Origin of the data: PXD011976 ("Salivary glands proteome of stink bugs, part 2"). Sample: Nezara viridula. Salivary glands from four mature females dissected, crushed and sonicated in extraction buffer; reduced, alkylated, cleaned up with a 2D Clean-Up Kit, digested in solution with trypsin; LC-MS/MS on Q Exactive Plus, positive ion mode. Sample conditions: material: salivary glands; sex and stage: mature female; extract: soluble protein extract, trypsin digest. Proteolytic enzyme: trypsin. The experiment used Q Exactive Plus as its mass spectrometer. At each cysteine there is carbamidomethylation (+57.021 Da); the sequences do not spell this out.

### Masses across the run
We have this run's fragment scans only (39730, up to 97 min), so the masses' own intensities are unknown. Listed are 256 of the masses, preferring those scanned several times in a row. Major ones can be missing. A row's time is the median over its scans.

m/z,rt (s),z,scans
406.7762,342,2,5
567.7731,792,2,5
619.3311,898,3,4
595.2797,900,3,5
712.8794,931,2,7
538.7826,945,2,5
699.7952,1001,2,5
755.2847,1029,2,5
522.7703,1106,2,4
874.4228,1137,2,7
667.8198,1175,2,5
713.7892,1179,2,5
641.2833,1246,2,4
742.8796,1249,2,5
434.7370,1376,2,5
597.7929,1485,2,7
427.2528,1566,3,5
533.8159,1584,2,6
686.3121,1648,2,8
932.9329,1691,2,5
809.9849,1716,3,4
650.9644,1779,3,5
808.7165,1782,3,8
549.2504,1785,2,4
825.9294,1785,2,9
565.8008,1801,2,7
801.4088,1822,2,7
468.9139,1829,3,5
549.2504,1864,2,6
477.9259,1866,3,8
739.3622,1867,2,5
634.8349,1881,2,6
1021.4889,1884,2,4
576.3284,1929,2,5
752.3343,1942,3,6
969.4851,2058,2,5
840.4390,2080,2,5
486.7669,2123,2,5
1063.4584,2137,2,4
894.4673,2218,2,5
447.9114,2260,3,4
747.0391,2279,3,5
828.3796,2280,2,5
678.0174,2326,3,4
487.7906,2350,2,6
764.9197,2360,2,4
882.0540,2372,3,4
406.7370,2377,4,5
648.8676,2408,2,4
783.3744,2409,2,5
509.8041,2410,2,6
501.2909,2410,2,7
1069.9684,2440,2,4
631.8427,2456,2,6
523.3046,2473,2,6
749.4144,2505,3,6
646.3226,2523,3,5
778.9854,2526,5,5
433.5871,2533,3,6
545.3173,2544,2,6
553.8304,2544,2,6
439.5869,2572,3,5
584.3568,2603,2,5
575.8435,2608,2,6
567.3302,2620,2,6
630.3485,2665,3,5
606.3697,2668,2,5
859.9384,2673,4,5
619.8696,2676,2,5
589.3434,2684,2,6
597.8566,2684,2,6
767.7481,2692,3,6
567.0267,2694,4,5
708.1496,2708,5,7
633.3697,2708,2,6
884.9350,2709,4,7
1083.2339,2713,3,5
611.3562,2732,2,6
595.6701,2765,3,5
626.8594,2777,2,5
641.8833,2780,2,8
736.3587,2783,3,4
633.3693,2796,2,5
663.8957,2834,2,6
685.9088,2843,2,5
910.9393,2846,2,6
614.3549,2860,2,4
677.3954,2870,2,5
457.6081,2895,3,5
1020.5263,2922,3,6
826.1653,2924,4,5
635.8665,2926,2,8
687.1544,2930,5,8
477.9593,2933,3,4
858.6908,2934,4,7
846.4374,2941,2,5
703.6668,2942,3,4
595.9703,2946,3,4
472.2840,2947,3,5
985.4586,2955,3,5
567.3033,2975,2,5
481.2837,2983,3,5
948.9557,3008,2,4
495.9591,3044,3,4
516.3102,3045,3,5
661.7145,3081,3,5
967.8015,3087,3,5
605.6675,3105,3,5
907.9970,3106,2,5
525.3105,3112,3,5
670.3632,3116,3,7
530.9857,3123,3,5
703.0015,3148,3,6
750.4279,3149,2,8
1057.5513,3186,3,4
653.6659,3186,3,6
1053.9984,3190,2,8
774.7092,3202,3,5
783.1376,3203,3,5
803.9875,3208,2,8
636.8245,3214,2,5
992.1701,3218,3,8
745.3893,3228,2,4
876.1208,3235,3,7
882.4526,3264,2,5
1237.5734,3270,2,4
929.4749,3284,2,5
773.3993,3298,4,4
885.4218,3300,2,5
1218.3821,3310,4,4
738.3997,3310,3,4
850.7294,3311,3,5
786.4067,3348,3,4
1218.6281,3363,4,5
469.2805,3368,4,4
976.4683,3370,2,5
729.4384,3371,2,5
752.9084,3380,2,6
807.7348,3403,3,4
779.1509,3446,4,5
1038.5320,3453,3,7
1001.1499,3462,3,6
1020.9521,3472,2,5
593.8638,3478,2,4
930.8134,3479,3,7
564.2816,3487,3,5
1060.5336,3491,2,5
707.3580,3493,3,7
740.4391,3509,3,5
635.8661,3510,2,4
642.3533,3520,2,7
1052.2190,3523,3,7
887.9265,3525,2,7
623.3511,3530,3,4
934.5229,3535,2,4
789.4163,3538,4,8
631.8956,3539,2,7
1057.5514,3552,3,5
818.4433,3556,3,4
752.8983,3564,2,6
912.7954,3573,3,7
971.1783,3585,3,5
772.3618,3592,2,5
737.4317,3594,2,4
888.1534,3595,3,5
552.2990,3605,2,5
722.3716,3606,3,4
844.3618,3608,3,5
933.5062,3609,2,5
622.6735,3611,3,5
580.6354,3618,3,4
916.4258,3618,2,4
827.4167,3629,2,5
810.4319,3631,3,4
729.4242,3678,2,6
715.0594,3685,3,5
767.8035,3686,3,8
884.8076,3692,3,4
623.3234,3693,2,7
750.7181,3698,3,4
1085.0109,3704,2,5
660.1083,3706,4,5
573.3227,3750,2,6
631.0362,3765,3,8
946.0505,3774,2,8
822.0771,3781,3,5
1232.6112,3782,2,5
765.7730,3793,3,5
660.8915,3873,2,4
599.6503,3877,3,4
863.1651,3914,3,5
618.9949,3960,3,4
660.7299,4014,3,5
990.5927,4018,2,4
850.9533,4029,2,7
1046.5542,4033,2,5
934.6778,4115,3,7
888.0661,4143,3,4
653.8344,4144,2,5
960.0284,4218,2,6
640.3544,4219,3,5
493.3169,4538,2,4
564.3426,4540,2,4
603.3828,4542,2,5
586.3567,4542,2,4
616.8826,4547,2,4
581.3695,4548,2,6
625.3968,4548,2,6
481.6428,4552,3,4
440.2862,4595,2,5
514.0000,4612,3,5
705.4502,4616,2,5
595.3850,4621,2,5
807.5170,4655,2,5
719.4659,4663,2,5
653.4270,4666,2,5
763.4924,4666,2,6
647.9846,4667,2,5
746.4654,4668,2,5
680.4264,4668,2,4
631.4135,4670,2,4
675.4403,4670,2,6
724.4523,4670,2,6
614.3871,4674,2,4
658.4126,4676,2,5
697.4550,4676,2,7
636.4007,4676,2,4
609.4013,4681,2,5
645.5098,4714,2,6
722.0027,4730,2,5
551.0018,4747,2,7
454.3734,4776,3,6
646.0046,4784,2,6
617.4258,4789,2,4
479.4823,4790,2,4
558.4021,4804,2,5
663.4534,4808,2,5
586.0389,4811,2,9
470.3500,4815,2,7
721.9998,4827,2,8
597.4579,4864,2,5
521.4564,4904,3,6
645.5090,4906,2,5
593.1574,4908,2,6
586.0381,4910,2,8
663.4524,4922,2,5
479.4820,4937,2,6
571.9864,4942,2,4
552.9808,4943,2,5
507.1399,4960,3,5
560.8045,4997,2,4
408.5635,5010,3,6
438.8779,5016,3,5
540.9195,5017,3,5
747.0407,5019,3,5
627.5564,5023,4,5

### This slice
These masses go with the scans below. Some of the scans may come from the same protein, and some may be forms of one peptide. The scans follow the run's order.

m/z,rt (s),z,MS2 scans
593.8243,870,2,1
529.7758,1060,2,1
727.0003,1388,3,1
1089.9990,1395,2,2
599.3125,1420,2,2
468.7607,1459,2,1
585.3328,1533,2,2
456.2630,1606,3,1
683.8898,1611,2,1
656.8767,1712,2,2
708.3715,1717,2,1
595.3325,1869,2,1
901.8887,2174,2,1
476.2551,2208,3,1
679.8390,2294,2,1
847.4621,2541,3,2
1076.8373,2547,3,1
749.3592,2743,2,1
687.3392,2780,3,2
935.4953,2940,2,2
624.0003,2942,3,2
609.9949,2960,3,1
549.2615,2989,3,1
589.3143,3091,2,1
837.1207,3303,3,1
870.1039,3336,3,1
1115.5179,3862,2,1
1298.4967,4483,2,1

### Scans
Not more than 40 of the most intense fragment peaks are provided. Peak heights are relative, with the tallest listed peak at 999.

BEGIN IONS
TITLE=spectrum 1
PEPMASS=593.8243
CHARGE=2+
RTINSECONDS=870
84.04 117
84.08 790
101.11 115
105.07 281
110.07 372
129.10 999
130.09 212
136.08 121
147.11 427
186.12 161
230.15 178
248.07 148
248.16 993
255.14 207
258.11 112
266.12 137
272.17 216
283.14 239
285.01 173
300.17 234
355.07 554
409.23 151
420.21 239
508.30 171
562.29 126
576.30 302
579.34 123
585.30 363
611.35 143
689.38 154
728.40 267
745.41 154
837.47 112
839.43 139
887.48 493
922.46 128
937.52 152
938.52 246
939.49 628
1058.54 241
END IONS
Assignments:
| m/z | ion |
|---|---|
| 84.08 | immonium K-NH3 |
| 101.11 | a1 |
| 129.10 | y1-H2O |
| 130.09 | y1-NH3 |
| 147.11 | y1 |
| 186.12 | b2 |
| 230.15 | y2-H2O |
| 248.16 | y2 |
| 272.17 | a3 |
| 283.14 | b3-NH3 |
| 300.17 | b3 |
| 420.21 | y4 |
| 576.30 | y6 |
| 611.35 | b6 |
| 689.38 | y7 |
| 887.48 | y9 |
| 922.46 | b10-NH3 |
| 939.49 | b10 |
| 1058.54 | y11 |
Proposed sequence: KGNPTLGVGDTK (prob. 99%)
Protein: Nucleolar protein 56 (NEZAVI_LOCUS13215, A0A9P0HMM5)

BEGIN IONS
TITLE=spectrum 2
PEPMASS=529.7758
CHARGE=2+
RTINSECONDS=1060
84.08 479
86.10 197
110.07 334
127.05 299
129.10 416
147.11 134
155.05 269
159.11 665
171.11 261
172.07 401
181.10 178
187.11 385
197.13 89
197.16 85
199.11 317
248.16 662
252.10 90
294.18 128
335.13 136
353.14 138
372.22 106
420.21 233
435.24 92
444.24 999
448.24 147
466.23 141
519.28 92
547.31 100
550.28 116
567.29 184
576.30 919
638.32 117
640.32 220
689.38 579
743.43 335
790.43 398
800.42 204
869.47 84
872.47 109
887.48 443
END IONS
Relative to scan 1, the neutral mass is about 128.10 Da lighter. The peaks in common include scan 1's y1, y2, y4, y6, y7 and y9. Shifted by that mass: scan 1's b3 to 172.07 (b2 here).
Assignments:
| m/z | ion |
|---|---|
| 84.08 | immonium K-NH3 |
| 86.10 | immonium L/I |
| 129.10 | y1-H2O |
| 147.11 | y1 |
| 155.05 | b2-NH3 |
| 171.11 | int LG |
| 172.07 | b2 |
| 181.10 | int PT-H2O |
| 199.11 | int PT |
| 248.16 | y2 |
| 252.10 | b3-NH3 |
| 353.14 | b4-NH3 |
| 420.21 | y4 |
| 435.24 | y9-H2O^2+ |
| 444.24 | y9^2+ |
| 466.23 | b5-NH3 |
| 519.28 | y5 |
| 576.30 | y6 |
| 689.38 | y7 |
| 790.43 | y8 |
| 869.47 | y9-H2O |
| 887.48 | y9 |
Proposed sequence: GNPTLGVGDTK (prob. 99%)
Protein: Nucleolar protein 56 (NEZAVI_LOCUS13215, A0A9P0HMM5)

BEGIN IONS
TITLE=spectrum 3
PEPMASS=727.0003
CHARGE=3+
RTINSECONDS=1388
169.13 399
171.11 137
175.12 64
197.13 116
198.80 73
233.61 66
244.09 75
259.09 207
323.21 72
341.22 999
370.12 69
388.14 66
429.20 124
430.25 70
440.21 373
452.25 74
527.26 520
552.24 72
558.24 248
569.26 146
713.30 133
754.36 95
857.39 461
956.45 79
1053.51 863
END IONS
Assignments:
| m/z | ion |
|---|---|
| 169.13 | int PV-CO |
| 171.11 | b2 |
| 197.13 | int PV |
| 244.09 | int QD |
| 259.09 | int EE |
| 323.21 | y3-H2O |
| 341.22 | y3 |
| 370.12 | int EEE-H2O |
| 388.14 | int EEE |
| 429.20 | b4 |
| 440.21 | int PVQD |
| 452.25 | y4-H2O |
| 527.26 | y9^2+ |
| 558.24 | b5 |
| 569.26 | int PVQDE |
| 754.36 | b7 |
| 857.39 | y7 |
| 956.45 | y8 |
| 1053.51 | y9 |
Proposed sequence: AVEEEPVQDEPVEEEEPPK (prob. 90%)
Protein: Nucleolar protein 56 (NEZAVI_LOCUS13215, A0A9P0HMM5)

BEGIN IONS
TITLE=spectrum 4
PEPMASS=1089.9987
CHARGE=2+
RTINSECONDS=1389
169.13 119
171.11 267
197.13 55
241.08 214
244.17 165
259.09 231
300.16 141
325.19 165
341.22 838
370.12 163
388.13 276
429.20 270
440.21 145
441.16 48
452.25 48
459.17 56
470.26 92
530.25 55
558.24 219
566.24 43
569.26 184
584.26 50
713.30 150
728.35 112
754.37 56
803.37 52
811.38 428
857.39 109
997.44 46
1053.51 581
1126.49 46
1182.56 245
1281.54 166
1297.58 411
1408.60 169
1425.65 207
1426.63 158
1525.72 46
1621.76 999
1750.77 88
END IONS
The same neutral mass as scan 3, in a different charge state and at about the same time. Shared peaks include that scan's b2, b4, b5, b7, y3, y7 and y9.
Assignments:
| m/z | ion |
|---|---|
| 169.13 | int PV-CO |
| 171.11 | b2 |
| 197.13 | int PV |
| 241.08 | int EE-H2O |
| 244.17 | y2 |
| 259.09 | int EE |
| 300.16 | b3 |
| 325.19 | int PVQ |
| 341.22 | y3 |
| 370.12 | int EEE-H2O |
| 388.13 | int EEE |
| 429.20 | b4 |
| 440.21 | int PVQD |
| 452.25 | y4-H2O |
| 470.26 | y4 |
| 530.25 | a5 |
| 558.24 | b5 |
| 569.26 | int PVQDE |
| 584.26 | int PVEEE |
| 728.35 | y6 |
| 754.37 | b7 |
| 811.38 | y14^2+ |
| 857.39 | y7 |
| 997.44 | b9 |
| 1053.51 | y9 |
| 1126.49 | b10 |
| 1182.56 | y10 |
| 1297.58 | y11 |
| 1408.60 | y12-NH3 |
| 1425.65 | y12 |
| 1621.76 | y14 |
| 1750.77 | y15 |
Proposed sequence: AVEEEPVQDEPVEEEEPPK (prob. 99%)
Protein: Nucleolar protein 56 (NEZAVI_LOCUS13215, A0A9P0HMM5)

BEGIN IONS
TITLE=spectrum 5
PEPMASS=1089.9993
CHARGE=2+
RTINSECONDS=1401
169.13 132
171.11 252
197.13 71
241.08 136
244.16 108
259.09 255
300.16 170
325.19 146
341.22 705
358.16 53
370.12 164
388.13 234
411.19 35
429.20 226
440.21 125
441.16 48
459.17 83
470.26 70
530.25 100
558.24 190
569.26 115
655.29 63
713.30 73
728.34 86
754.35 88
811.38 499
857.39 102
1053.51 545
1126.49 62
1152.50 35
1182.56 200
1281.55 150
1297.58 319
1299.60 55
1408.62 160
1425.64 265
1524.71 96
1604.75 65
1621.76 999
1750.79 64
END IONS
Same precursor as scan 4 and at about the same time. Shared peaks include that scan's y7, y9, y10, y11, y12, y14, y14^2+ and y15.
Assignments:
| m/z | ion |
|---|---|
| 169.13 | int PV-CO |
| 171.11 | b2 |
| 197.13 | int PV |
| 241.08 | int EE-H2O |
| 244.16 | y2 |
| 259.09 | int EE |
| 300.16 | b3 |
| 325.19 | int PVQ |
| 341.22 | y3 |
| 358.16 | int VEE |
| 370.12 | int EEE-H2O |
| 388.13 | int EEE |
| 411.19 | b4-H2O |
| 429.20 | b4 |
| 440.21 | int PVQD |
| 470.26 | y4 |
| 530.25 | a5 |
| 558.24 | b5 |
| 569.26 | int PVQDE |
| 655.29 | b6 |
| 713.30 | int PVEEEE |
| 728.34 | y6 |
| 754.35 | b7 |
| 811.38 | y14^2+ |
| 857.39 | y7 |
| 1053.51 | y9 |
| 1126.49 | b10 |
| 1182.56 | y10 |
| 1297.58 | y11 |
| 1408.62 | y12-NH3 |
| 1425.64 | y12 |
| 1524.71 | y13 |
| 1621.76 | y14 |
| 1750.79 | y15 |
Proposed sequence: AVEEEPVQDEPVEEEEPPK (prob. 99%)
Protein: Nucleolar protein 56 (NEZAVI_LOCUS13215, A0A9P0HMM5)

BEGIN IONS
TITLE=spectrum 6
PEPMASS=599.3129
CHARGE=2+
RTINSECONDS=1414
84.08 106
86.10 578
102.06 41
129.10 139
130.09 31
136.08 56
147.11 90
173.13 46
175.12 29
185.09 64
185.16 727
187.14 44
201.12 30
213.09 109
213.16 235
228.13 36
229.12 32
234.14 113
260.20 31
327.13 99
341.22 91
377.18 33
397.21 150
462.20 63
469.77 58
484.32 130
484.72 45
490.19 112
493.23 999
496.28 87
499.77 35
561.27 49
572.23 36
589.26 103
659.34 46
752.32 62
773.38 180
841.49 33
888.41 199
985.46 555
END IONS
Assignments:
| m/z | ion |
|---|---|
| 84.08 | immonium K-NH3 |
| 86.10 | immonium L/I |
| 129.10 | y1-H2O |
| 130.09 | y1-NH3 |
| 136.08 | immonium Y |
| 147.11 | y1 |
| 185.09 | int PD-CO |
| 185.16 | a2 |
| 213.09 | int PD |
| 213.16 | b2 |
| 234.14 | y2 |
| 327.13 | int PDN |
| 377.18 | int NYV |
| 397.21 | y3 |
| 484.72 | y8-NH3^2+ |
| 490.19 | int PDNY |
| 493.23 | y8^2+ |
| 496.28 | y4 |
| 589.26 | int PDNYV |
| 659.34 | y5 |
| 752.32 | int PDNYVY |
| 773.38 | y6 |
| 888.41 | y7 |
| 985.46 | y8 |
Proposed sequence: IVPDNYVYSK (prob. 99%)
Protein: Nucleolar protein 56 (NEZAVI_LOCUS13215, A0A9P0HMM5)

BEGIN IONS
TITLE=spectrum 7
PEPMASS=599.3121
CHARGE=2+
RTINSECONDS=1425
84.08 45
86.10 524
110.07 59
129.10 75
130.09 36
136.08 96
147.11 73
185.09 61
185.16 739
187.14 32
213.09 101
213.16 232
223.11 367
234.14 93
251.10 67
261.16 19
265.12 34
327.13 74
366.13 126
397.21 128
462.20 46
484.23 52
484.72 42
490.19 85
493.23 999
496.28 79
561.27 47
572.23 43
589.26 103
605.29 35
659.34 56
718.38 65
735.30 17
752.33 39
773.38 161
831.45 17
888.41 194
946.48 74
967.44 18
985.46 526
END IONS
Same precursor as scan 6 and at about the same time. The peaks in common include scan 6's y2, y3, y4, y5, y6, y7, y8 and y8^2+.
Assignments:
| m/z | ion |
|---|---|
| 84.08 | immonium K-NH3 |
| 86.10 | immonium L/I |
| 129.10 | y1-H2O |
| 130.09 | y1-NH3 |
| 136.08 | immonium Y |
| 147.11 | y1 |
| 185.09 | int PD-CO |
| 185.16 | a2 |
| 213.09 | int PD |
| 213.16 | b2 |
| 223.11 | int YS-CO |
| 234.14 | y2 |
| 251.10 | int YS |
| 327.13 | int PDN |
| 397.21 | y3 |
| 484.23 | y8-H2O^2+ |
| 484.72 | y8-NH3^2+ |
| 490.19 | int PDNY |
| 493.23 | y8^2+ |
| 496.28 | y4 |
| 589.26 | int PDNYV |
| 659.34 | y5 |
| 752.33 | int PDNYVY |
| 773.38 | y6 |
| 888.41 | y7 |
| 967.44 | y8-H2O |
| 985.46 | y8 |
Proposed sequence: IVPDNYVYSK (prob. 99%)
Protein: Nucleolar protein 56 (NEZAVI_LOCUS13215, A0A9P0HMM5)

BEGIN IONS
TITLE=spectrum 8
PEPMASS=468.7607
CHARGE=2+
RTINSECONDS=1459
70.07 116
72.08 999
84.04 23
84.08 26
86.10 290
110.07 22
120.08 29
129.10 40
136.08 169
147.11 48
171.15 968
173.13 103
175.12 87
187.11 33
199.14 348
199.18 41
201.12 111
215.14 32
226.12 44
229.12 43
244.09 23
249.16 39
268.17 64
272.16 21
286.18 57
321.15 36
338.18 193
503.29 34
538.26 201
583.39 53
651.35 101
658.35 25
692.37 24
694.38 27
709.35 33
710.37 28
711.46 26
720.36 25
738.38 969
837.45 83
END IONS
Assignments:
| m/z | ion |
|---|---|
| 72.08 | immonium V |
| 84.04 | immonium E-H2O |
| 86.10 | immonium L/I |
| 136.08 | immonium Y |
| 171.15 | a2 |
| 173.13 | int SL-CO |
| 175.12 | y1 |
| 187.11 | int VS |
| 199.14 | b2 |
| 201.12 | int SL |
| 268.17 | b3-H2O |
| 272.16 | int SLA |
| 286.18 | b3 |
| 321.15 | y2-NH3 |
| 338.18 | y2 |
| 538.26 | y4 |
| 651.35 | y5 |
| 720.36 | y6-H2O |
| 738.38 | y6 |
| 837.45 | y7 |
Proposed sequence: VVSLAEYR (prob. 99%)
Protein: Nucleolar protein 56 (NEZAVI_LOCUS13215, A0A9P0HMM5)

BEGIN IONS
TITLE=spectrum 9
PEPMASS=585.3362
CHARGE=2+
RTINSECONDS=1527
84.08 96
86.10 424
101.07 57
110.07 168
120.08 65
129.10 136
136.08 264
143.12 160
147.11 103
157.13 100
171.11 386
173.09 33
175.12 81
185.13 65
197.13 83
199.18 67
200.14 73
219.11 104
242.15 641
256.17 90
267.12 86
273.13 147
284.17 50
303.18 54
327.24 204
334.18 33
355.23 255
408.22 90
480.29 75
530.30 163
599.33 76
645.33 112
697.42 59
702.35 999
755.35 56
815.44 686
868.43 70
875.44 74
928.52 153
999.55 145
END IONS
Assignments:
| m/z | ion |
|---|---|
| 86.10 | immonium L/I |
| 101.07 | immonium Q |
| 143.12 | a2 |
| 157.13 | int AL-CO |
| 171.11 | b2 |
| 175.12 | y1 |
| 185.13 | int AL |
| 242.15 | b3 |
| 256.17 | int AAL |
| 303.18 | y3 |
| 327.24 | a4 |
| 355.23 | b4 |
| 408.22 | y8^2+ |
| 530.30 | y5 |
| 645.33 | y6 |
| 702.35 | y7 |
| 815.44 | y8 |
| 928.52 | y9 |
| 999.55 | y10 |
Proposed sequence: VAALIGDQVGAR (prob. 99%)
Protein: Nucleolar protein 56 (NEZAVI_LOCUS13215, A0A9P0HMM5)

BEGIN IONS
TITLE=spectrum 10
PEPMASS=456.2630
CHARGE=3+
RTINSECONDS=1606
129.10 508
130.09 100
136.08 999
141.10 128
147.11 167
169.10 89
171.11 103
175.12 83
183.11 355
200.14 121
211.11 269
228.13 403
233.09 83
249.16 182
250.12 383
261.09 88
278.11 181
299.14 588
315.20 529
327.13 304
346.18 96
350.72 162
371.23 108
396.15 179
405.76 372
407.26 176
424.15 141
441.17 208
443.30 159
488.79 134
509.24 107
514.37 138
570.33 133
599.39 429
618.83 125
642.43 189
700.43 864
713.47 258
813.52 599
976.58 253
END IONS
Assignments:
| m/z | ion |
|---|---|
| 129.10 | y1-H2O |
| 130.09 | y1-NH3 |
| 136.08 | immonium Y |
| 141.10 | int PA-CO |
| 147.11 | y1 |
| 169.10 | int PA |
| 200.14 | a2 |
| 211.11 | b2-NH3 |
| 228.13 | b2 |
| 250.12 | int NY-CO |
| 278.11 | int NY |
| 299.14 | int YY-CO |
| 315.20 | y3 |
| 327.13 | int YY |
| 350.72 | y7^2+ |
| 371.23 | int LTGV |
| 407.26 | y8^2+ |
| 441.17 | int NYY |
| 443.30 | y4 |
| 488.79 | y9^2+ |
| 570.33 | y10^2+ |
| 599.39 | y6 |
| 618.83 | y11-NH3^2+ |
| 700.43 | y7 |
| 813.52 | y8 |
| 976.58 | y9 |
Proposed sequence: LNYYLTGVKPAK (prob. 99%)
Protein: Nucleolar protein 56 (NEZAVI_LOCUS13215, A0A9P0HMM5)

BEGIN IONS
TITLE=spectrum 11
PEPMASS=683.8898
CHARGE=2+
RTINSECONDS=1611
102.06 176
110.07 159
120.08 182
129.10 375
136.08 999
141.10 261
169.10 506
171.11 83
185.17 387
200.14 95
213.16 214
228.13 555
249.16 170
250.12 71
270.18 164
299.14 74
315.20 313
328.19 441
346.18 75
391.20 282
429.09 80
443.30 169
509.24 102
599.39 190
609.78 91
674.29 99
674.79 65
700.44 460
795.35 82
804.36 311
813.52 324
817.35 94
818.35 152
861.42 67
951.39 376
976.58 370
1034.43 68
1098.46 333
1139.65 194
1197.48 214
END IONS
Same neutral mass as scan 10, at another charge and at about the same time. Recurring here: scan 10's b2, y3, y4, y6, y7, y8 and y9.
Assignments:
| m/z | ion |
|---|---|
| 129.10 | y1-H2O |
| 136.08 | immonium Y |
| 141.10 | int PA-CO |
| 169.10 | int PA |
| 200.14 | a2 |
| 228.13 | b2 |
| 315.20 | y3 |
| 391.20 | b3 |
| 443.30 | y4 |
| 599.39 | y6 |
| 700.44 | y7 |
| 813.52 | y8 |
| 976.58 | y9 |
| 1139.65 | y10 |
Proposed sequence: LNYYLTGVKPAK (prob. 99%)
Protein: Nucleolar protein 56 (NEZAVI_LOCUS13215, A0A9P0HMM5)

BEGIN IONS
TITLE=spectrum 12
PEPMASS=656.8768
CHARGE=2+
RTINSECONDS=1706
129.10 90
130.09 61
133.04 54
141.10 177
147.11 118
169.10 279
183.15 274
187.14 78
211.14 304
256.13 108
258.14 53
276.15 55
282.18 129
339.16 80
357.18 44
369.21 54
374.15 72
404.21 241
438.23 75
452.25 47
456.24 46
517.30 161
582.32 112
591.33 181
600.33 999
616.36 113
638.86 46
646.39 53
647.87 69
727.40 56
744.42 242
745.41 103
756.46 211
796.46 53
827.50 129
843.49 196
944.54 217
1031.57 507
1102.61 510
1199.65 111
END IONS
Assignments:
| m/z | ion |
|---|---|
| 129.10 | y1-H2O |
| 130.09 | y1-NH3 |
| 141.10 | int PA-CO |
| 147.11 | y1 |
| 169.10 | int PA |
| 183.15 | a2 |
| 211.14 | b2 |
| 256.13 | int PAS |
| 258.14 | y2-H2O |
| 276.15 | y2 |
| 282.18 | b3 |
| 357.18 | int PAST |
| 369.21 | b4 |
| 404.21 | y4 |
| 452.25 | b5-H2O |
| 456.24 | int PASTV |
| 517.30 | y5 |
| 591.33 | y12-H2O^2+ |
| 600.33 | y12^2+ |
| 616.36 | y6 |
| 647.87 | precursor-H2O^2+ |
| 727.40 | y7-NH3 |
| 744.42 | y7 |
| 796.46 | b8 |
| 843.49 | y8 |
| 944.54 | y9 |
| 1031.57 | y10 |
| 1102.61 | y11 |
| 1199.65 | y12 |
Proposed sequence: LPASTVQVLGAEK (prob. 99%)
Protein: Nucleolar protein 56 (NEZAVI_LOCUS13215, A0A9P0HMM5)

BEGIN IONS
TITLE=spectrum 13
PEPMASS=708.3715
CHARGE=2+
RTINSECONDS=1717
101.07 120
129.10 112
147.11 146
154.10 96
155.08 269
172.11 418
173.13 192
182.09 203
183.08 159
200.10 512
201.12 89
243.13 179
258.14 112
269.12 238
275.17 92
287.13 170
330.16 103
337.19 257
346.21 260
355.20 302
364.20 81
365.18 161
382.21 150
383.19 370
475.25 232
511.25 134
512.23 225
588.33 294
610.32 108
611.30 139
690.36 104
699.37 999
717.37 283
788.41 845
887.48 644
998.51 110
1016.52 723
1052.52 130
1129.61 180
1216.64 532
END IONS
Assignments:
| m/z | ion |
|---|---|
| 101.07 | a1 |
| 129.10 | y1-H2O |
| 147.11 | y1 |
| 172.11 | a2 |
| 173.13 | int SI-CO |
| 182.09 | b2-H2O |
| 183.08 | b2-NH3 |
| 200.10 | b2 |
| 201.12 | int SI |
| 243.13 | int IE |
| 258.14 | y2-NH3 |
| 269.12 | b3-H2O |
| 275.17 | y2 |
| 287.13 | b3 |
| 330.16 | int SIE |
| 346.21 | y3 |
| 382.21 | b4-H2O |
| 383.19 | b4-NH3 |
| 475.25 | y4 |
| 511.25 | b5-H2O |
| 512.23 | b5-NH3 |
| 588.33 | y5 |
| 610.32 | b6-H2O |
| 611.30 | b6-NH3 |
| 699.37 | b7 |
| 717.37 | y6 |
| 788.41 | y7 |
| 887.48 | y8 |
| 998.51 | y9-H2O |
| 1016.52 | y9 |
| 1052.52 | b10-H2O |
| 1129.61 | y10 |
| 1216.64 | y11 |
Proposed sequence: QASIEVAELEAQK (prob. 99%)
Protein: Nucleolar protein 56 (NEZAVI_LOCUS13215, A0A9P0HMM5)

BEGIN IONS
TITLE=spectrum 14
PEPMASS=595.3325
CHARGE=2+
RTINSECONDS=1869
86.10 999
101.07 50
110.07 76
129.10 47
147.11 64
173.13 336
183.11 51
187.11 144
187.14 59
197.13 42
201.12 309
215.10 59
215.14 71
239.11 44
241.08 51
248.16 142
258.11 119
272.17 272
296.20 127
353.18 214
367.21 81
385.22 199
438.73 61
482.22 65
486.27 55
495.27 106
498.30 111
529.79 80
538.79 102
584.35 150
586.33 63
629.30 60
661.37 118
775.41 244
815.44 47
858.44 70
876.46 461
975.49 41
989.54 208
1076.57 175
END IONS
Assignments:
| m/z | ion |
|---|---|
| 86.10 | immonium L/I |
| 110.07 | immonium H |
| 129.10 | y1-H2O |
| 147.11 | y1 |
| 173.13 | a2 |
| 183.11 | b2-H2O |
| 187.14 | int LT-CO |
| 197.13 | int LT-H2O |
| 201.12 | b2 |
| 215.14 | int LT |
| 239.11 | int HT |
| 248.16 | y2 |
| 296.20 | b3-H2O |
| 367.21 | y3-H2O |
| 385.22 | y3 |
| 438.73 | y7^2+ |
| 486.27 | y8-H2O^2+ |
| 495.27 | y8^2+ |
| 498.30 | y4 |
| 529.79 | y9-H2O^2+ |
| 538.79 | y9^2+ |
| 586.33 | precursor-H2O^2+ |
| 661.37 | y5 |
| 775.41 | y6 |
| 858.44 | y7-H2O |
| 876.46 | y7 |
| 989.54 | y8 |
| 1076.57 | y9 |
Proposed sequence: LSLTNYLHTK (prob. 99%)
Protein: Nucleolar protein 56 (NEZAVI_LOCUS13215, A0A9P0HMM5)

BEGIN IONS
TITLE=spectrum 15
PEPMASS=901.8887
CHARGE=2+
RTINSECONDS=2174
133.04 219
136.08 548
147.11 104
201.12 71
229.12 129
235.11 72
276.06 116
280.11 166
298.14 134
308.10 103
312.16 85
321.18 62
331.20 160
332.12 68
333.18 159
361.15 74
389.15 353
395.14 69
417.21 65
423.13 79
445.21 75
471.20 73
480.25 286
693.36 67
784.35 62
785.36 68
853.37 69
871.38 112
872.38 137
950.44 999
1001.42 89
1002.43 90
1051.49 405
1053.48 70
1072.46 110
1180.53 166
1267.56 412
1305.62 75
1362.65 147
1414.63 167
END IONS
Assignments:
| m/z | ion |
|---|---|
| 133.04 | immonium C(cam) |
| 147.11 | y1 |
| 201.12 | a2 |
| 229.12 | b2 |
| 235.11 | int FS |
| 276.06 | int DC |
| 280.11 | int CF-CO |
| 308.10 | int CF |
| 333.18 | y3 |
| 361.15 | a3 |
| 389.15 | b3 |
| 395.14 | int CFS |
| 423.13 | int DCF |
| 471.20 | int PCNV |
| 480.25 | y4 |
| 693.36 | y6 |
| 950.44 | y8 |
| 1051.49 | y9 |
| 1180.53 | y10 |
| 1267.56 | y11 |
| 1414.63 | y12 |
Proposed sequence: IDCFSETPCNVFGEK (prob. 99%)
Protein: Nucleolar protein 56 (NEZAVI_LOCUS13215, A0A9P0HMM5)

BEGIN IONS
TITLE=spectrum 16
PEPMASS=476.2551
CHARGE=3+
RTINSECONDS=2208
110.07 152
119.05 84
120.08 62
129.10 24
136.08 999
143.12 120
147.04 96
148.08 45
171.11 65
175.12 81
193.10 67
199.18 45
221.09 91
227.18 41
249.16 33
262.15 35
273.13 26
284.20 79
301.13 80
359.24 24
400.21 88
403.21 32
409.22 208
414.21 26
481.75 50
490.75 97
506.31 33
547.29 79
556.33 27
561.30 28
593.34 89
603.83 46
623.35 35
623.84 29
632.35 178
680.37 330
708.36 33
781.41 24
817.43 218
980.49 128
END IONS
Assignments:
| m/z | ion |
|---|---|
| 110.07 | immonium H |
| 120.08 | immonium F |
| 136.08 | immonium Y |
| 143.12 | int GL-CO |
| 171.11 | int GL |
| 175.12 | y1 |
| 193.10 | a2 |
| 199.18 | int LL-CO |
| 221.09 | b2 |
| 227.18 | int LL |
| 273.13 | int YH-CO |
| 284.20 | int GLL |
| 301.13 | int YH |
| 359.24 | y3 |
| 400.21 | y7-H2O^2+ |
| 409.22 | y7^2+ |
| 414.21 | int LYH |
| 481.75 | y8-H2O^2+ |
| 490.75 | y8^2+ |
| 506.31 | y4 |
| 547.29 | y9^2+ |
| 593.34 | y5 |
| 603.83 | y10^2+ |
| 632.35 | y11^2+ |
| 680.37 | y6 |
| 817.43 | y7 |
| 980.49 | y8 |
Proposed sequence: YGLLYHSSFLAR (prob. 99%)
Protein: Nucleolar protein 56 (NEZAVI_LOCUS13215, A0A9P0HMM5)

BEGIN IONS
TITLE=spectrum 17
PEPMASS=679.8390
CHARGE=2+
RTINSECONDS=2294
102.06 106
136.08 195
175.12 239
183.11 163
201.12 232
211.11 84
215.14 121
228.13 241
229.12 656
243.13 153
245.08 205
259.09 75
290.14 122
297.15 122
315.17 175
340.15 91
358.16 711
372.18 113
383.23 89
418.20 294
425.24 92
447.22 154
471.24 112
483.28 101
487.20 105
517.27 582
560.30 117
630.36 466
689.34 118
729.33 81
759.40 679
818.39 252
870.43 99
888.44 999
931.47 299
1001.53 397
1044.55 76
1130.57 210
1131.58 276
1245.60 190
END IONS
Assignments:
| m/z | ion |
|---|---|
| 102.06 | immonium E |
| 175.12 | y1 |
| 201.12 | a2 |
| 211.11 | b2-H2O |
| 215.14 | int EL-CO |
| 228.13 | int VQ |
| 229.12 | b2 |
| 243.13 | int EL |
| 245.08 | int DE |
| 259.09 | int EE |
| 290.14 | y2 |
| 340.15 | b3-H2O |
| 358.16 | b3 |
| 372.18 | int ELE |
| 418.20 | y3 |
| 471.24 | b4 |
| 487.20 | int DELE |
| 517.27 | y4 |
| 630.36 | y5 |
| 729.33 | b6 |
| 759.40 | y6 |
| 870.43 | y7-H2O |
| 888.44 | y7 |
| 1001.53 | y8 |
| 1130.57 | y9 |
| 1245.60 | y10 |
Proposed sequence: LDELEEIVQDR (prob. 90%)
Protein: Nucleolar protein 56 (NEZAVI_LOCUS13215, A0A9P0HMM5)

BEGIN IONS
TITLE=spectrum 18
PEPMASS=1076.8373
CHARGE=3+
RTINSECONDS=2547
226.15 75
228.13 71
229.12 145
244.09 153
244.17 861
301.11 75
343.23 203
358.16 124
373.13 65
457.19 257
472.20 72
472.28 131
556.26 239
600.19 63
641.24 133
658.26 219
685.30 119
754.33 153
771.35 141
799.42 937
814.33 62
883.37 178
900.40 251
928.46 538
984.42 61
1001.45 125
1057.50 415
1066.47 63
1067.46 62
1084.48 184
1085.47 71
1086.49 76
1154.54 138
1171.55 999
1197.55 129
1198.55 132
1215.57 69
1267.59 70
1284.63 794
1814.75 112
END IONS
Assignments:
| m/z | ion |
|---|---|
| 226.15 | y2-H2O |
| 228.13 | int LN |
| 229.12 | b2 |
| 244.09 | int EN |
| 244.17 | y2 |
| 301.11 | int ENG |
| 343.23 | y3 |
| 358.16 | b3 |
| 373.13 | int NEE |
| 457.19 | int EEPT |
| 472.20 | b4 |
| 472.28 | y4 |
| 556.26 | int PTEEV |
| 641.24 | b6-NH3 |
| 658.26 | b6 |
| 754.33 | b7-NH3 |
| 771.35 | b7 |
| 799.42 | y7 |
| 883.37 | b8-NH3 |
| 900.40 | b8 |
| 928.46 | y8 |
| 984.42 | b9-NH3 |
| 1001.45 | b9 |
| 1057.50 | y9 |
| 1084.48 | b10-H2O |
| 1085.47 | b10-NH3 |
| 1171.55 | y10 |
| 1197.55 | b11-H2O |
| 1198.55 | b11-NH3 |
| 1215.57 | b11 |
| 1284.63 | y11 |
| 1814.75 | b17-NH3 |
Proposed sequence: DIENGELETTLNGQDDSIINEEPTEEVPK (prob. 99%)
Protein: Nucleolar protein 56 (NEZAVI_LOCUS13215, A0A9P0HMM5)

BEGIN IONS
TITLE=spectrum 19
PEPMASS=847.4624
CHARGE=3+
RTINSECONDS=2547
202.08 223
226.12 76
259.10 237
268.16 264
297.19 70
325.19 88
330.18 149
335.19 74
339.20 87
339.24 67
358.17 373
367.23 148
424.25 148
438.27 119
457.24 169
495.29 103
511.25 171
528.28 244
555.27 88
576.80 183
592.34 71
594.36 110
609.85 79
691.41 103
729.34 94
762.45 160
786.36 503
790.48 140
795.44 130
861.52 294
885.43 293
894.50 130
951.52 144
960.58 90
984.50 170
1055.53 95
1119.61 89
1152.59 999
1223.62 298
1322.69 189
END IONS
Assignments: nothing assigned
Proposed sequence: no peptide assigned

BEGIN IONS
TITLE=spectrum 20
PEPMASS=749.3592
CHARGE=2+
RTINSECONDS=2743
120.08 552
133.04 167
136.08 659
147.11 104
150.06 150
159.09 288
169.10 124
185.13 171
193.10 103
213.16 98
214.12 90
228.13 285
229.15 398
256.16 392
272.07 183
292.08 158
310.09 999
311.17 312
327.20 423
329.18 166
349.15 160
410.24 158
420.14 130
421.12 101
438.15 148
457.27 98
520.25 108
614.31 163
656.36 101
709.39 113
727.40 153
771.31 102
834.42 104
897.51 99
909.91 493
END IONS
Assignments:
| m/z | ion |
|---|---|
| 133.04 | immonium C(cam) |
| 136.08 | immonium Y |
| 150.06 | y1 |
| 185.13 | b2 |
| 214.12 | int AAA |
| 256.16 | b3 |
| 292.08 | y2-H2O |
| 310.09 | y2 |
| 327.20 | b4 |
| 349.15 | int GYQ |
| 420.14 | y3-H2O |
| 421.12 | y3-NH3 |
| 438.15 | y3 |
| 656.36 | b7 |
| 709.39 | b8-H2O |
| 727.40 | b8 |
| 771.31 | y6 |
| 897.51 | b10 |
Proposed sequence: LAAAITDALGYQCM (prob. 99%)
Protein: Nucleolar protein 56 (NEZAVI_LOCUS13215, A0A9P0HMM5)

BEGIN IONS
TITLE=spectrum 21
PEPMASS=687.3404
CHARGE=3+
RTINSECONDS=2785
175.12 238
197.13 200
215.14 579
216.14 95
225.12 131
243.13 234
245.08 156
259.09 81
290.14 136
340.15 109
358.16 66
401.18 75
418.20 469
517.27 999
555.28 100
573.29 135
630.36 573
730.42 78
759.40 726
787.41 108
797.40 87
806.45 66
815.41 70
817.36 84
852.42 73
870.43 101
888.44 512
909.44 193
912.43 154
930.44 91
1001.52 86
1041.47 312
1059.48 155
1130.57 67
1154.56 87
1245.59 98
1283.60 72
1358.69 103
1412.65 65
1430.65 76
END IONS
Against scan 17, this peptide measures about 701.34 Da heavier. Recurring here: that scan's y3, y4, y5, y6, y7, y8, y9 and y10. Shifted by that mass: scan 17's b2 to 930.44 (b8 here), b3 to 1059.48 (b9 here), b6 to 1430.65 (b12 here).
Assignments:
| m/z | ion |
|---|---|
| 175.12 | y1 |
| 215.14 | a2 |
| 216.14 | int SK |
| 225.12 | b2-H2O |
| 243.13 | b2 |
| 245.08 | int DE |
| 259.09 | int EE |
| 290.14 | y2 |
| 340.15 | b3-H2O |
| 358.16 | b3 |
| 401.18 | y3-NH3 |
| 418.20 | y3 |
| 517.27 | y4 |
| 630.36 | y5 |
| 759.40 | y6 |
| 787.41 | y13^2+ |
| 797.40 | b7-H2O |
| 815.41 | b7 |
| 870.43 | y7-H2O |
| 888.44 | y7 |
| 909.44 | y15^2+ |
| 912.43 | b8-H2O |
| 930.44 | b8 |
| 1001.52 | y8 |
| 1041.47 | b9-H2O |
| 1059.48 | b9 |
| 1130.57 | y9 |
| 1154.56 | b10-H2O |
| 1245.59 | y10 |
| 1283.60 | b11-H2O |
| 1358.69 | y11 |
| 1412.65 | b12-H2O |
| 1430.65 | b12 |
Proposed sequence: ELDESKLDELEEIVQDR (prob. 99%)
Protein: Nucleolar protein 56 (NEZAVI_LOCUS13215, A0A9P0HMM5)

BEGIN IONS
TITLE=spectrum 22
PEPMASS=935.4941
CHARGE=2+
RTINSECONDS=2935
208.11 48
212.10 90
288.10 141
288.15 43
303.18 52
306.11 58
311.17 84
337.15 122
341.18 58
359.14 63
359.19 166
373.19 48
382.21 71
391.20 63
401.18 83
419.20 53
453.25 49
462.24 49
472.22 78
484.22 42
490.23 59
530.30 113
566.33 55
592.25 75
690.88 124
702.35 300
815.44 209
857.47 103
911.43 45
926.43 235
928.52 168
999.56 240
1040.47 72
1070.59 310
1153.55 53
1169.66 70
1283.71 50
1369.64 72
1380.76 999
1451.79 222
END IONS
Relative to scan 9, the neutral mass is about 700.32 Da heavier. Shared peaks include scan 9's y3, y5, y7, y8, y9 and y10.
Assignments:
| m/z | ion |
|---|---|
| 212.10 | int PN |
| 288.10 | b3-H2O |
| 303.18 | y3 |
| 306.11 | b3 |
| 311.17 | int PNV |
| 359.19 | int SSIA |
| 382.21 | int APNV |
| 391.20 | a4 |
| 401.18 | b4-H2O |
| 419.20 | b4 |
| 453.25 | int PNVAA |
| 462.24 | a5 |
| 472.22 | b5-H2O |
| 490.23 | b5 |
| 530.30 | y5 |
| 566.33 | int PNVAAL |
| 690.88 | y14^2+ |
| 702.35 | y7 |
| 815.44 | y8 |
| 928.52 | y9 |
| 999.56 | y10 |
| 1070.59 | y11 |
| 1169.66 | y12 |
| 1283.71 | y13 |
| 1380.76 | y14 |
| 1451.79 | y15 |
Proposed sequence: MSSIAPNVAALIGDQVGAR (prob. 99%)
Protein: Nucleolar protein 56 (NEZAVI_LOCUS13215, A0A9P0HMM5)

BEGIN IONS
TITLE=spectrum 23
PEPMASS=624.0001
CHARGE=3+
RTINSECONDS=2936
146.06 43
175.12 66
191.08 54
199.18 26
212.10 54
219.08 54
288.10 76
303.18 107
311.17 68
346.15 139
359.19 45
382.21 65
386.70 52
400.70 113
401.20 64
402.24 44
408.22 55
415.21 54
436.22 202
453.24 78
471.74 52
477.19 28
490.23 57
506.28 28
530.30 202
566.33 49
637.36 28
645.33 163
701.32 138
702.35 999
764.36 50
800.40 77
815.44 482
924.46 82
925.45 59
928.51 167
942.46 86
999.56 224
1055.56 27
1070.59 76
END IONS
Same neutral mass as scan 22, at another charge and at about the same time. Recurring here: that scan's b5, y3, y5, y7, y8, y9, y10 and y11.
Assignments:
| m/z | ion |
|---|---|
| 175.12 | y1 |
| 191.08 | a2 |
| 212.10 | int PN |
| 219.08 | b2 |
| 288.10 | b3-H2O |
| 303.18 | y3 |
| 311.17 | int PNV |
| 359.19 | int SSIA |
| 382.21 | int APNV |
| 402.24 | y4 |
| 408.22 | y8^2+ |
| 453.24 | int PNVAA |
| 490.23 | b5 |
| 530.30 | y5 |
| 566.33 | int PNVAAL |
| 645.33 | y6 |
| 701.32 | b7 |
| 702.35 | y7 |
| 800.40 | b8 |
| 815.44 | y8 |
| 924.46 | b10-H2O |
| 925.45 | b10-NH3 |
| 928.51 | y9 |
| 942.46 | b10 |
| 999.56 | y10 |
| 1055.56 | b11 |
| 1070.59 | y11 |
Proposed sequence: MSSIAPNVAALIGDQVGAR (prob. 99%)
Protein: Nucleolar protein 56 (NEZAVI_LOCUS13215, A0A9P0HMM5)

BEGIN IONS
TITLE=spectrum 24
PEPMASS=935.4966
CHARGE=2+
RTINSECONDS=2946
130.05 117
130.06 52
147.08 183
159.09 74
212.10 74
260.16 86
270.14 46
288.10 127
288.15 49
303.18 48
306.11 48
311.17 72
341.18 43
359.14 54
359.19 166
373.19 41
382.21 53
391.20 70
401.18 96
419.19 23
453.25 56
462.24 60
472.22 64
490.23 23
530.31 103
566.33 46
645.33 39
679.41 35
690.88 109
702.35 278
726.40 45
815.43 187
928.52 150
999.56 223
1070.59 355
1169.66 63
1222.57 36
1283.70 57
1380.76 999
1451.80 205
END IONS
Same neutral mass as scan 23, at another charge and at about the same time. Recurring here: scan 23's y3, y5, y6, y7, y8, y9, y10 and y11.
Assignments:
| m/z | ion |
|---|---|
| 212.10 | int PN |
| 270.14 | int SSI-H2O |
| 288.10 | b3-H2O |
| 288.15 | int SSI |
| 303.18 | y3 |
| 306.11 | b3 |
| 311.17 | int PNV |
| 359.19 | int SSIA |
| 382.21 | int APNV |
| 391.20 | a4 |
| 401.18 | b4-H2O |
| 419.19 | b4 |
| 453.25 | int PNVAA |
| 462.24 | a5 |
| 472.22 | b5-H2O |
| 490.23 | b5 |
| 530.31 | y5 |
| 566.33 | int PNVAAL |
| 645.33 | y6 |
| 690.88 | y14^2+ |
| 702.35 | y7 |
| 726.40 | y15^2+ |
| 815.43 | y8 |
| 928.52 | y9 |
| 999.56 | y10 |
| 1070.59 | y11 |
| 1169.66 | y12 |
| 1283.70 | y13 |
| 1380.76 | y14 |
| 1451.80 | y15 |
Proposed sequence: MSSIAPNVAALIGDQVGAR (prob. 99%)
Protein: Nucleolar protein 56 (NEZAVI_LOCUS13215, A0A9P0HMM5)

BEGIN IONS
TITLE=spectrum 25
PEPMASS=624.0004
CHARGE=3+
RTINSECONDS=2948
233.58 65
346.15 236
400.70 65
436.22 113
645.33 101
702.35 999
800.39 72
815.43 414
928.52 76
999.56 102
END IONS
Same neutral mass as scan 24, at another charge and at about the same time. Recurring here: that scan's y6, y7, y8, y9 and y10.
Assignments:
| m/z | ion |
|---|---|
| 645.33 | y6 |
| 702.35 | y7 |
| 815.43 | y8 |
| 928.52 | y9 |
| 999.56 | y10 |
Proposed sequence: MSSIAPNVAALIGDQVGAR (prob. 90%)
Protein: Nucleolar protein 56 (NEZAVI_LOCUS13215, A0A9P0HMM5)

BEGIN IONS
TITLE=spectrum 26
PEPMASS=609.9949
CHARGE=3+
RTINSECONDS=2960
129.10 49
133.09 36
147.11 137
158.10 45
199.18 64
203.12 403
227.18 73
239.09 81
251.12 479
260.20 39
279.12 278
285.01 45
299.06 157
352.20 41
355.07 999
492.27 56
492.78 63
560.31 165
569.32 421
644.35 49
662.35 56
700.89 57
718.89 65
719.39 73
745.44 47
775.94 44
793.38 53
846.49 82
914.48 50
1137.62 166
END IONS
Assignments:
| m/z | ion |
|---|---|
| 129.10 | y1-H2O |
| 147.11 | y1 |
| 199.18 | int II-CO |
| 227.18 | int II |
| 251.12 | a2 |
| 260.20 | y2 |
| 279.12 | b2 |
| 492.27 | y9^2+ |
| 560.31 | y11-H2O^2+ |
| 569.32 | y11^2+ |
| 662.35 | y13^2+ |
| 718.89 | y14^2+ |
| 719.39 | y14^2+ isotope |
| 745.44 | y7 |
| 846.49 | y8 |
| 1137.62 | y11 |
Proposed sequence: FMIIADPGHTGLDSLLK (prob. 99%)
Protein: Trafficking protein particle complex subunit (NEZAVI_LOCUS15876, A0A9P0HV27)

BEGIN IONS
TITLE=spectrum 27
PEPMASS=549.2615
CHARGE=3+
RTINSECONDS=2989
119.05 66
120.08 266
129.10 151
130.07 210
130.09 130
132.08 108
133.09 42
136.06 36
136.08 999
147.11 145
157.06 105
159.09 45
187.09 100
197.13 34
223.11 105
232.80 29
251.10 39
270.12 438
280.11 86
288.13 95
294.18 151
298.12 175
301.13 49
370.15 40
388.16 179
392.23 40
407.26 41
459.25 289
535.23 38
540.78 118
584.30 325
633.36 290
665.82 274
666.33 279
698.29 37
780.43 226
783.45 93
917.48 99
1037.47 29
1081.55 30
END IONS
Assignments:
| m/z | ion |
|---|---|
| 120.08 | immonium F |
| 129.10 | y1-H2O |
| 130.09 | y1-NH3 |
| 136.08 | immonium Y |
| 147.11 | y1 |
| 159.09 | immonium W |
| 223.11 | int YS-CO |
| 251.10 | int YS |
| 288.13 | a2 |
| 294.18 | y2 |
| 298.12 | b2-H2O |
| 301.13 | int YH |
| 370.15 | int SYH-H2O |
| 388.16 | int SYH |
| 407.26 | y3 |
| 459.25 | y7^2+ |
| 535.23 | int SYHF |
| 540.78 | y8^2+ |
| 584.30 | y9^2+ |
| 633.36 | y5 |
| 665.82 | y10^2+ |
| 666.33 | y10^2+ isotope |
| 780.43 | y6 |
| 917.48 | y7 |
Proposed sequence: EWYSYHFPELFK (prob. 99%)
Protein: Nucleolar protein 56 (NEZAVI_LOCUS13215, A0A9P0HMM5)

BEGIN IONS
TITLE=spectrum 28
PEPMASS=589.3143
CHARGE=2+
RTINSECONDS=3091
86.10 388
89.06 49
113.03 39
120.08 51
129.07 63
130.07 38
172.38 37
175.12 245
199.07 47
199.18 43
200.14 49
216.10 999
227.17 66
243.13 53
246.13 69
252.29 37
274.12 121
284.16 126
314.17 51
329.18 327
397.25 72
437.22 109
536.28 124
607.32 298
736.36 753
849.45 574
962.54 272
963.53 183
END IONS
Assignments:
| m/z | ion |
|---|---|
| 86.10 | immonium L/I |
| 120.08 | immonium F |
| 175.12 | y1 |
| 199.07 | b2-NH3 |
| 199.18 | int LL-CO |
| 216.10 | b2 |
| 227.17 | int LL |
| 243.13 | int LE |
| 314.17 | int LEA |
| 329.18 | b3 |
| 437.22 | y3 |
| 536.28 | y4 |
| 607.32 | y5 |
| 736.36 | y6 |
| 849.45 | y7 |
| 962.54 | y8 |
Proposed sequence: TNLLEAVFDR (prob. 99%)
Protein: Exosome complex component 10 homolog (NEZAVI_LOCUS5608, A0A9P0H1C3)

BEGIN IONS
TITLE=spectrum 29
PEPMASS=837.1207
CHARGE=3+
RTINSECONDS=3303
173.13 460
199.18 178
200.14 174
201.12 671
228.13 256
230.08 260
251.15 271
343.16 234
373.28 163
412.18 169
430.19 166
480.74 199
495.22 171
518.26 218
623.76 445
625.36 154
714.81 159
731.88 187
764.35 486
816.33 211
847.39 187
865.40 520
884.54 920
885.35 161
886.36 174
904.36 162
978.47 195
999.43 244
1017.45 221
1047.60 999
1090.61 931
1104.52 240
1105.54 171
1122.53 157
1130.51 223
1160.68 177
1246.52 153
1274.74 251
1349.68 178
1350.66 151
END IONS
Assignments:
| m/z | ion |
|---|---|
| 173.13 | int SL-CO |
| 200.14 | int LN-CO |
| 201.12 | int SL |
| 228.13 | int LN |
| 251.15 | b2 |
| 373.28 | y3 |
| 480.74 | b9-H2O^2+ |
| 495.22 | b4 |
| 518.26 | b10^2+ |
| 625.36 | int PDSVLI |
| 731.88 | b14^2+ |
| 764.35 | b7 |
| 847.39 | b8-H2O |
| 865.40 | b8 |
| 884.54 | y8 |
| 1047.60 | y9 |
| 1104.52 | b11-H2O |
| 1122.53 | b11 |
| 1160.68 | y10 |
| 1274.74 | y11 |
| 1349.68 | b13 |
Proposed sequence: HLEDPTATLGSLNIYPDSVLILK (prob. 99%)
Protein: Uncharacterized protein (NEZAVI_LOCUS15304, A0A9P0HST7)

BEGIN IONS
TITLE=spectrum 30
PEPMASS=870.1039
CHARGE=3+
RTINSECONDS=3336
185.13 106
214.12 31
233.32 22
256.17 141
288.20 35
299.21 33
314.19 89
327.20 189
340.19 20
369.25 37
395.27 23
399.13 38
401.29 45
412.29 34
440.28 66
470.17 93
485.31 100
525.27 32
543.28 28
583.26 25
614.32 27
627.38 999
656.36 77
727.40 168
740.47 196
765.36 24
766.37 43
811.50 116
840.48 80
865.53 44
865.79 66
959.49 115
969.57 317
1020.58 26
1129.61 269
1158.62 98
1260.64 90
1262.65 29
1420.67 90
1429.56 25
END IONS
Against scan 20, the neutral mass is about 1110.59 Da heavier. Recurring here: that scan's b2, b3, b4, b7 and b8. Shifted by that mass: scan 20's y1 to 1260.64 (y11 here), y2 to 1420.67 (y12 here).
Assignments:
| m/z | ion |
|---|---|
| 185.13 | b2 |
| 214.12 | int AAA |
| 256.17 | b3 |
| 288.20 | y2 |
| 299.21 | a4 |
| 314.19 | y5^2+ |
| 327.20 | b4 |
| 340.19 | int IPE |
| 401.29 | y3 |
| 412.29 | a5 |
| 440.28 | b5 |
| 627.38 | y5 |
| 656.36 | b7 |
| 727.40 | b8 |
| 740.47 | y6 |
| 811.50 | y7 |
| 840.48 | b9 |
| 969.57 | y9 |
| 1129.61 | y10 |
| 1260.64 | y11 |
| 1420.67 | y12 |
Proposed sequence: LAAAITDALGYQCMCTGAIPEILR (prob. 99%)
Protein: Nucleolar protein 56 (NEZAVI_LOCUS13215, A0A9P0HMM5)

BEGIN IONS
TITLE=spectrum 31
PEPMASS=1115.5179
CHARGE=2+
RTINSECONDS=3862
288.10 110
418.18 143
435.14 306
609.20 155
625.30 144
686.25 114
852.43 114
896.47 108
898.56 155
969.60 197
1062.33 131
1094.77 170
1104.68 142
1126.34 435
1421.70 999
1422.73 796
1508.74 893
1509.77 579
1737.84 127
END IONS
Assignments:
| m/z | ion |
|---|---|
| 288.10 | b3-H2O |
| 435.14 | int MGMD |
| 609.20 | b6 |
| 625.30 | y5 |
| 852.43 | y7 |
| 1421.70 | y12 |
| 1508.74 | y13 |
Proposed sequence: SSMGMDISPIDLMNIEMFAK (prob. 90%)
Protein: Nucleolar protein 56 (NEZAVI_LOCUS13215, A0A9P0HMM5)

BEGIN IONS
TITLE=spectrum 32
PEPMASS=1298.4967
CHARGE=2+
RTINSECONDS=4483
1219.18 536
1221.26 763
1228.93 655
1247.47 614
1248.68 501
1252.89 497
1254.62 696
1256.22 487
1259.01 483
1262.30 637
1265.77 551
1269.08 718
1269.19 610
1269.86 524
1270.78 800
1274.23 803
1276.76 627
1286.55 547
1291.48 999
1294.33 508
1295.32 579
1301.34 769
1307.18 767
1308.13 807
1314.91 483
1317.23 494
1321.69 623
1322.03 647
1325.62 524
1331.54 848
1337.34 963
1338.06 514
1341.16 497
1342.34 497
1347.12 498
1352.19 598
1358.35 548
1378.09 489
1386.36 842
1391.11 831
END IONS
Assignments: nothing assigned
Proposed sequence: none found

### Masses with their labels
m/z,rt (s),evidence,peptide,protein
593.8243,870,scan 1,KGNPTLGVGDTK,Nucleolar protein 56 (A0A9P0HMM5)
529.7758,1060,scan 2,GNPTLGVGDTK,Nucleolar protein 56 (A0A9P0HMM5)
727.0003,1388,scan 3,AVEEEPVQDEPVEEEEPPK,Nucleolar protein 56 (A0A9P0HMM5)
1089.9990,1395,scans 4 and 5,AVEEEPVQDEPVEEEEPPK,Nucleolar protein 56 (A0A9P0HMM5)
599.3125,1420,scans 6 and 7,IVPDNYVYSK,Nucleolar protein 56 (A0A9P0HMM5)
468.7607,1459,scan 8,VVSLAEYR,Nucleolar protein 56 (A0A9P0HMM5)
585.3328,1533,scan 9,VAALIGDQVGAR,Nucleolar protein 56 (A0A9P0HMM5)
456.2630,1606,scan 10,LNYYLTGVKPAK,Nucleolar protein 56 (A0A9P0HMM5)
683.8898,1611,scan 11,LNYYLTGVKPAK,Nucleolar protein 56 (A0A9P0HMM5)
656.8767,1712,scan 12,LPASTVQVLGAEK,Nucleolar protein 56 (A0A9P0HMM5)
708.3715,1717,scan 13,QASIEVAELEAQK,Nucleolar protein 56 (A0A9P0HMM5)
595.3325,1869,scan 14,LSLTNYLHTK,Nucleolar protein 56 (A0A9P0HMM5)
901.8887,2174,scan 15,IDCFSETPCNVFGEK,Nucleolar protein 56 (A0A9P0HMM5)
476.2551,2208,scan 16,YGLLYHSSFLAR,Nucleolar protein 56 (A0A9P0HMM5)
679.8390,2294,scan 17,LDELEEIVQDR,Nucleolar protein 56 (A0A9P0HMM5)
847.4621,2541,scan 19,no label,-
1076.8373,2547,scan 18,DIENGELETTLNGQDDSIINEEPTEEVPK,Nucleolar protein 56 (A0A9P0HMM5)
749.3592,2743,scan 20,LAAAITDALGYQCM,Nucleolar protein 56 (A0A9P0HMM5)
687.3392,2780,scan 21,ELDESKLDELEEIVQDR,Nucleolar protein 56 (A0A9P0HMM5)
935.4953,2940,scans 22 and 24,MSSIAPNVAALIGDQVGAR,Nucleolar protein 56 (A0A9P0HMM5)
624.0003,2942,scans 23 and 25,MSSIAPNVAALIGDQVGAR,Nucleolar protein 56 (A0A9P0HMM5)
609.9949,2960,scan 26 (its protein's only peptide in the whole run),FMIIADPGHTGLDSLLK,Trafficking protein particle complex subunit (A0A9P0HV27) (rests on one peptide)
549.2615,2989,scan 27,EWYSYHFPELFK,Nucleolar protein 56 (A0A9P0HMM5)
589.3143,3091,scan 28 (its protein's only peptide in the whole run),TNLLEAVFDR,Exosome complex component 10 homolog (A0A9P0H1C3) (rests on one peptide)
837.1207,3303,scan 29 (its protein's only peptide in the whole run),HLEDPTATLGSLNIYPDSVLILK,Uncharacterized protein (A0A9P0HST7) (rests on one peptide)
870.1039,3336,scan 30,LAAAITDALGYQCMCTGAIPEILR,Nucleolar protein 56 (A0A9P0HMM5)
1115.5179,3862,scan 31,SSMGMDISPIDLMNIEMFAK,Nucleolar protein 56 (A0A9P0HMM5)
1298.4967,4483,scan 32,no label,-

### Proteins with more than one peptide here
- Scans 1, 2, 3, 4, 5, 6, 7, 8, 9, 10, 11, 12, 13, 14, 15, 16, 17, 18, 20, 21, 22, 23, 24, 25, 27, 30 and 31: 20 peptides of Nucleolar protein 56 (NEZAVI_LOCUS13215, A0A9P0HMM5). These scans cover residues 61-96, 164-185, 195-211, 223-242, 244-280, 294-306, 322-333, 356-370, 379-390, 397-409, 422-450 and 458-476 of its 486 residues.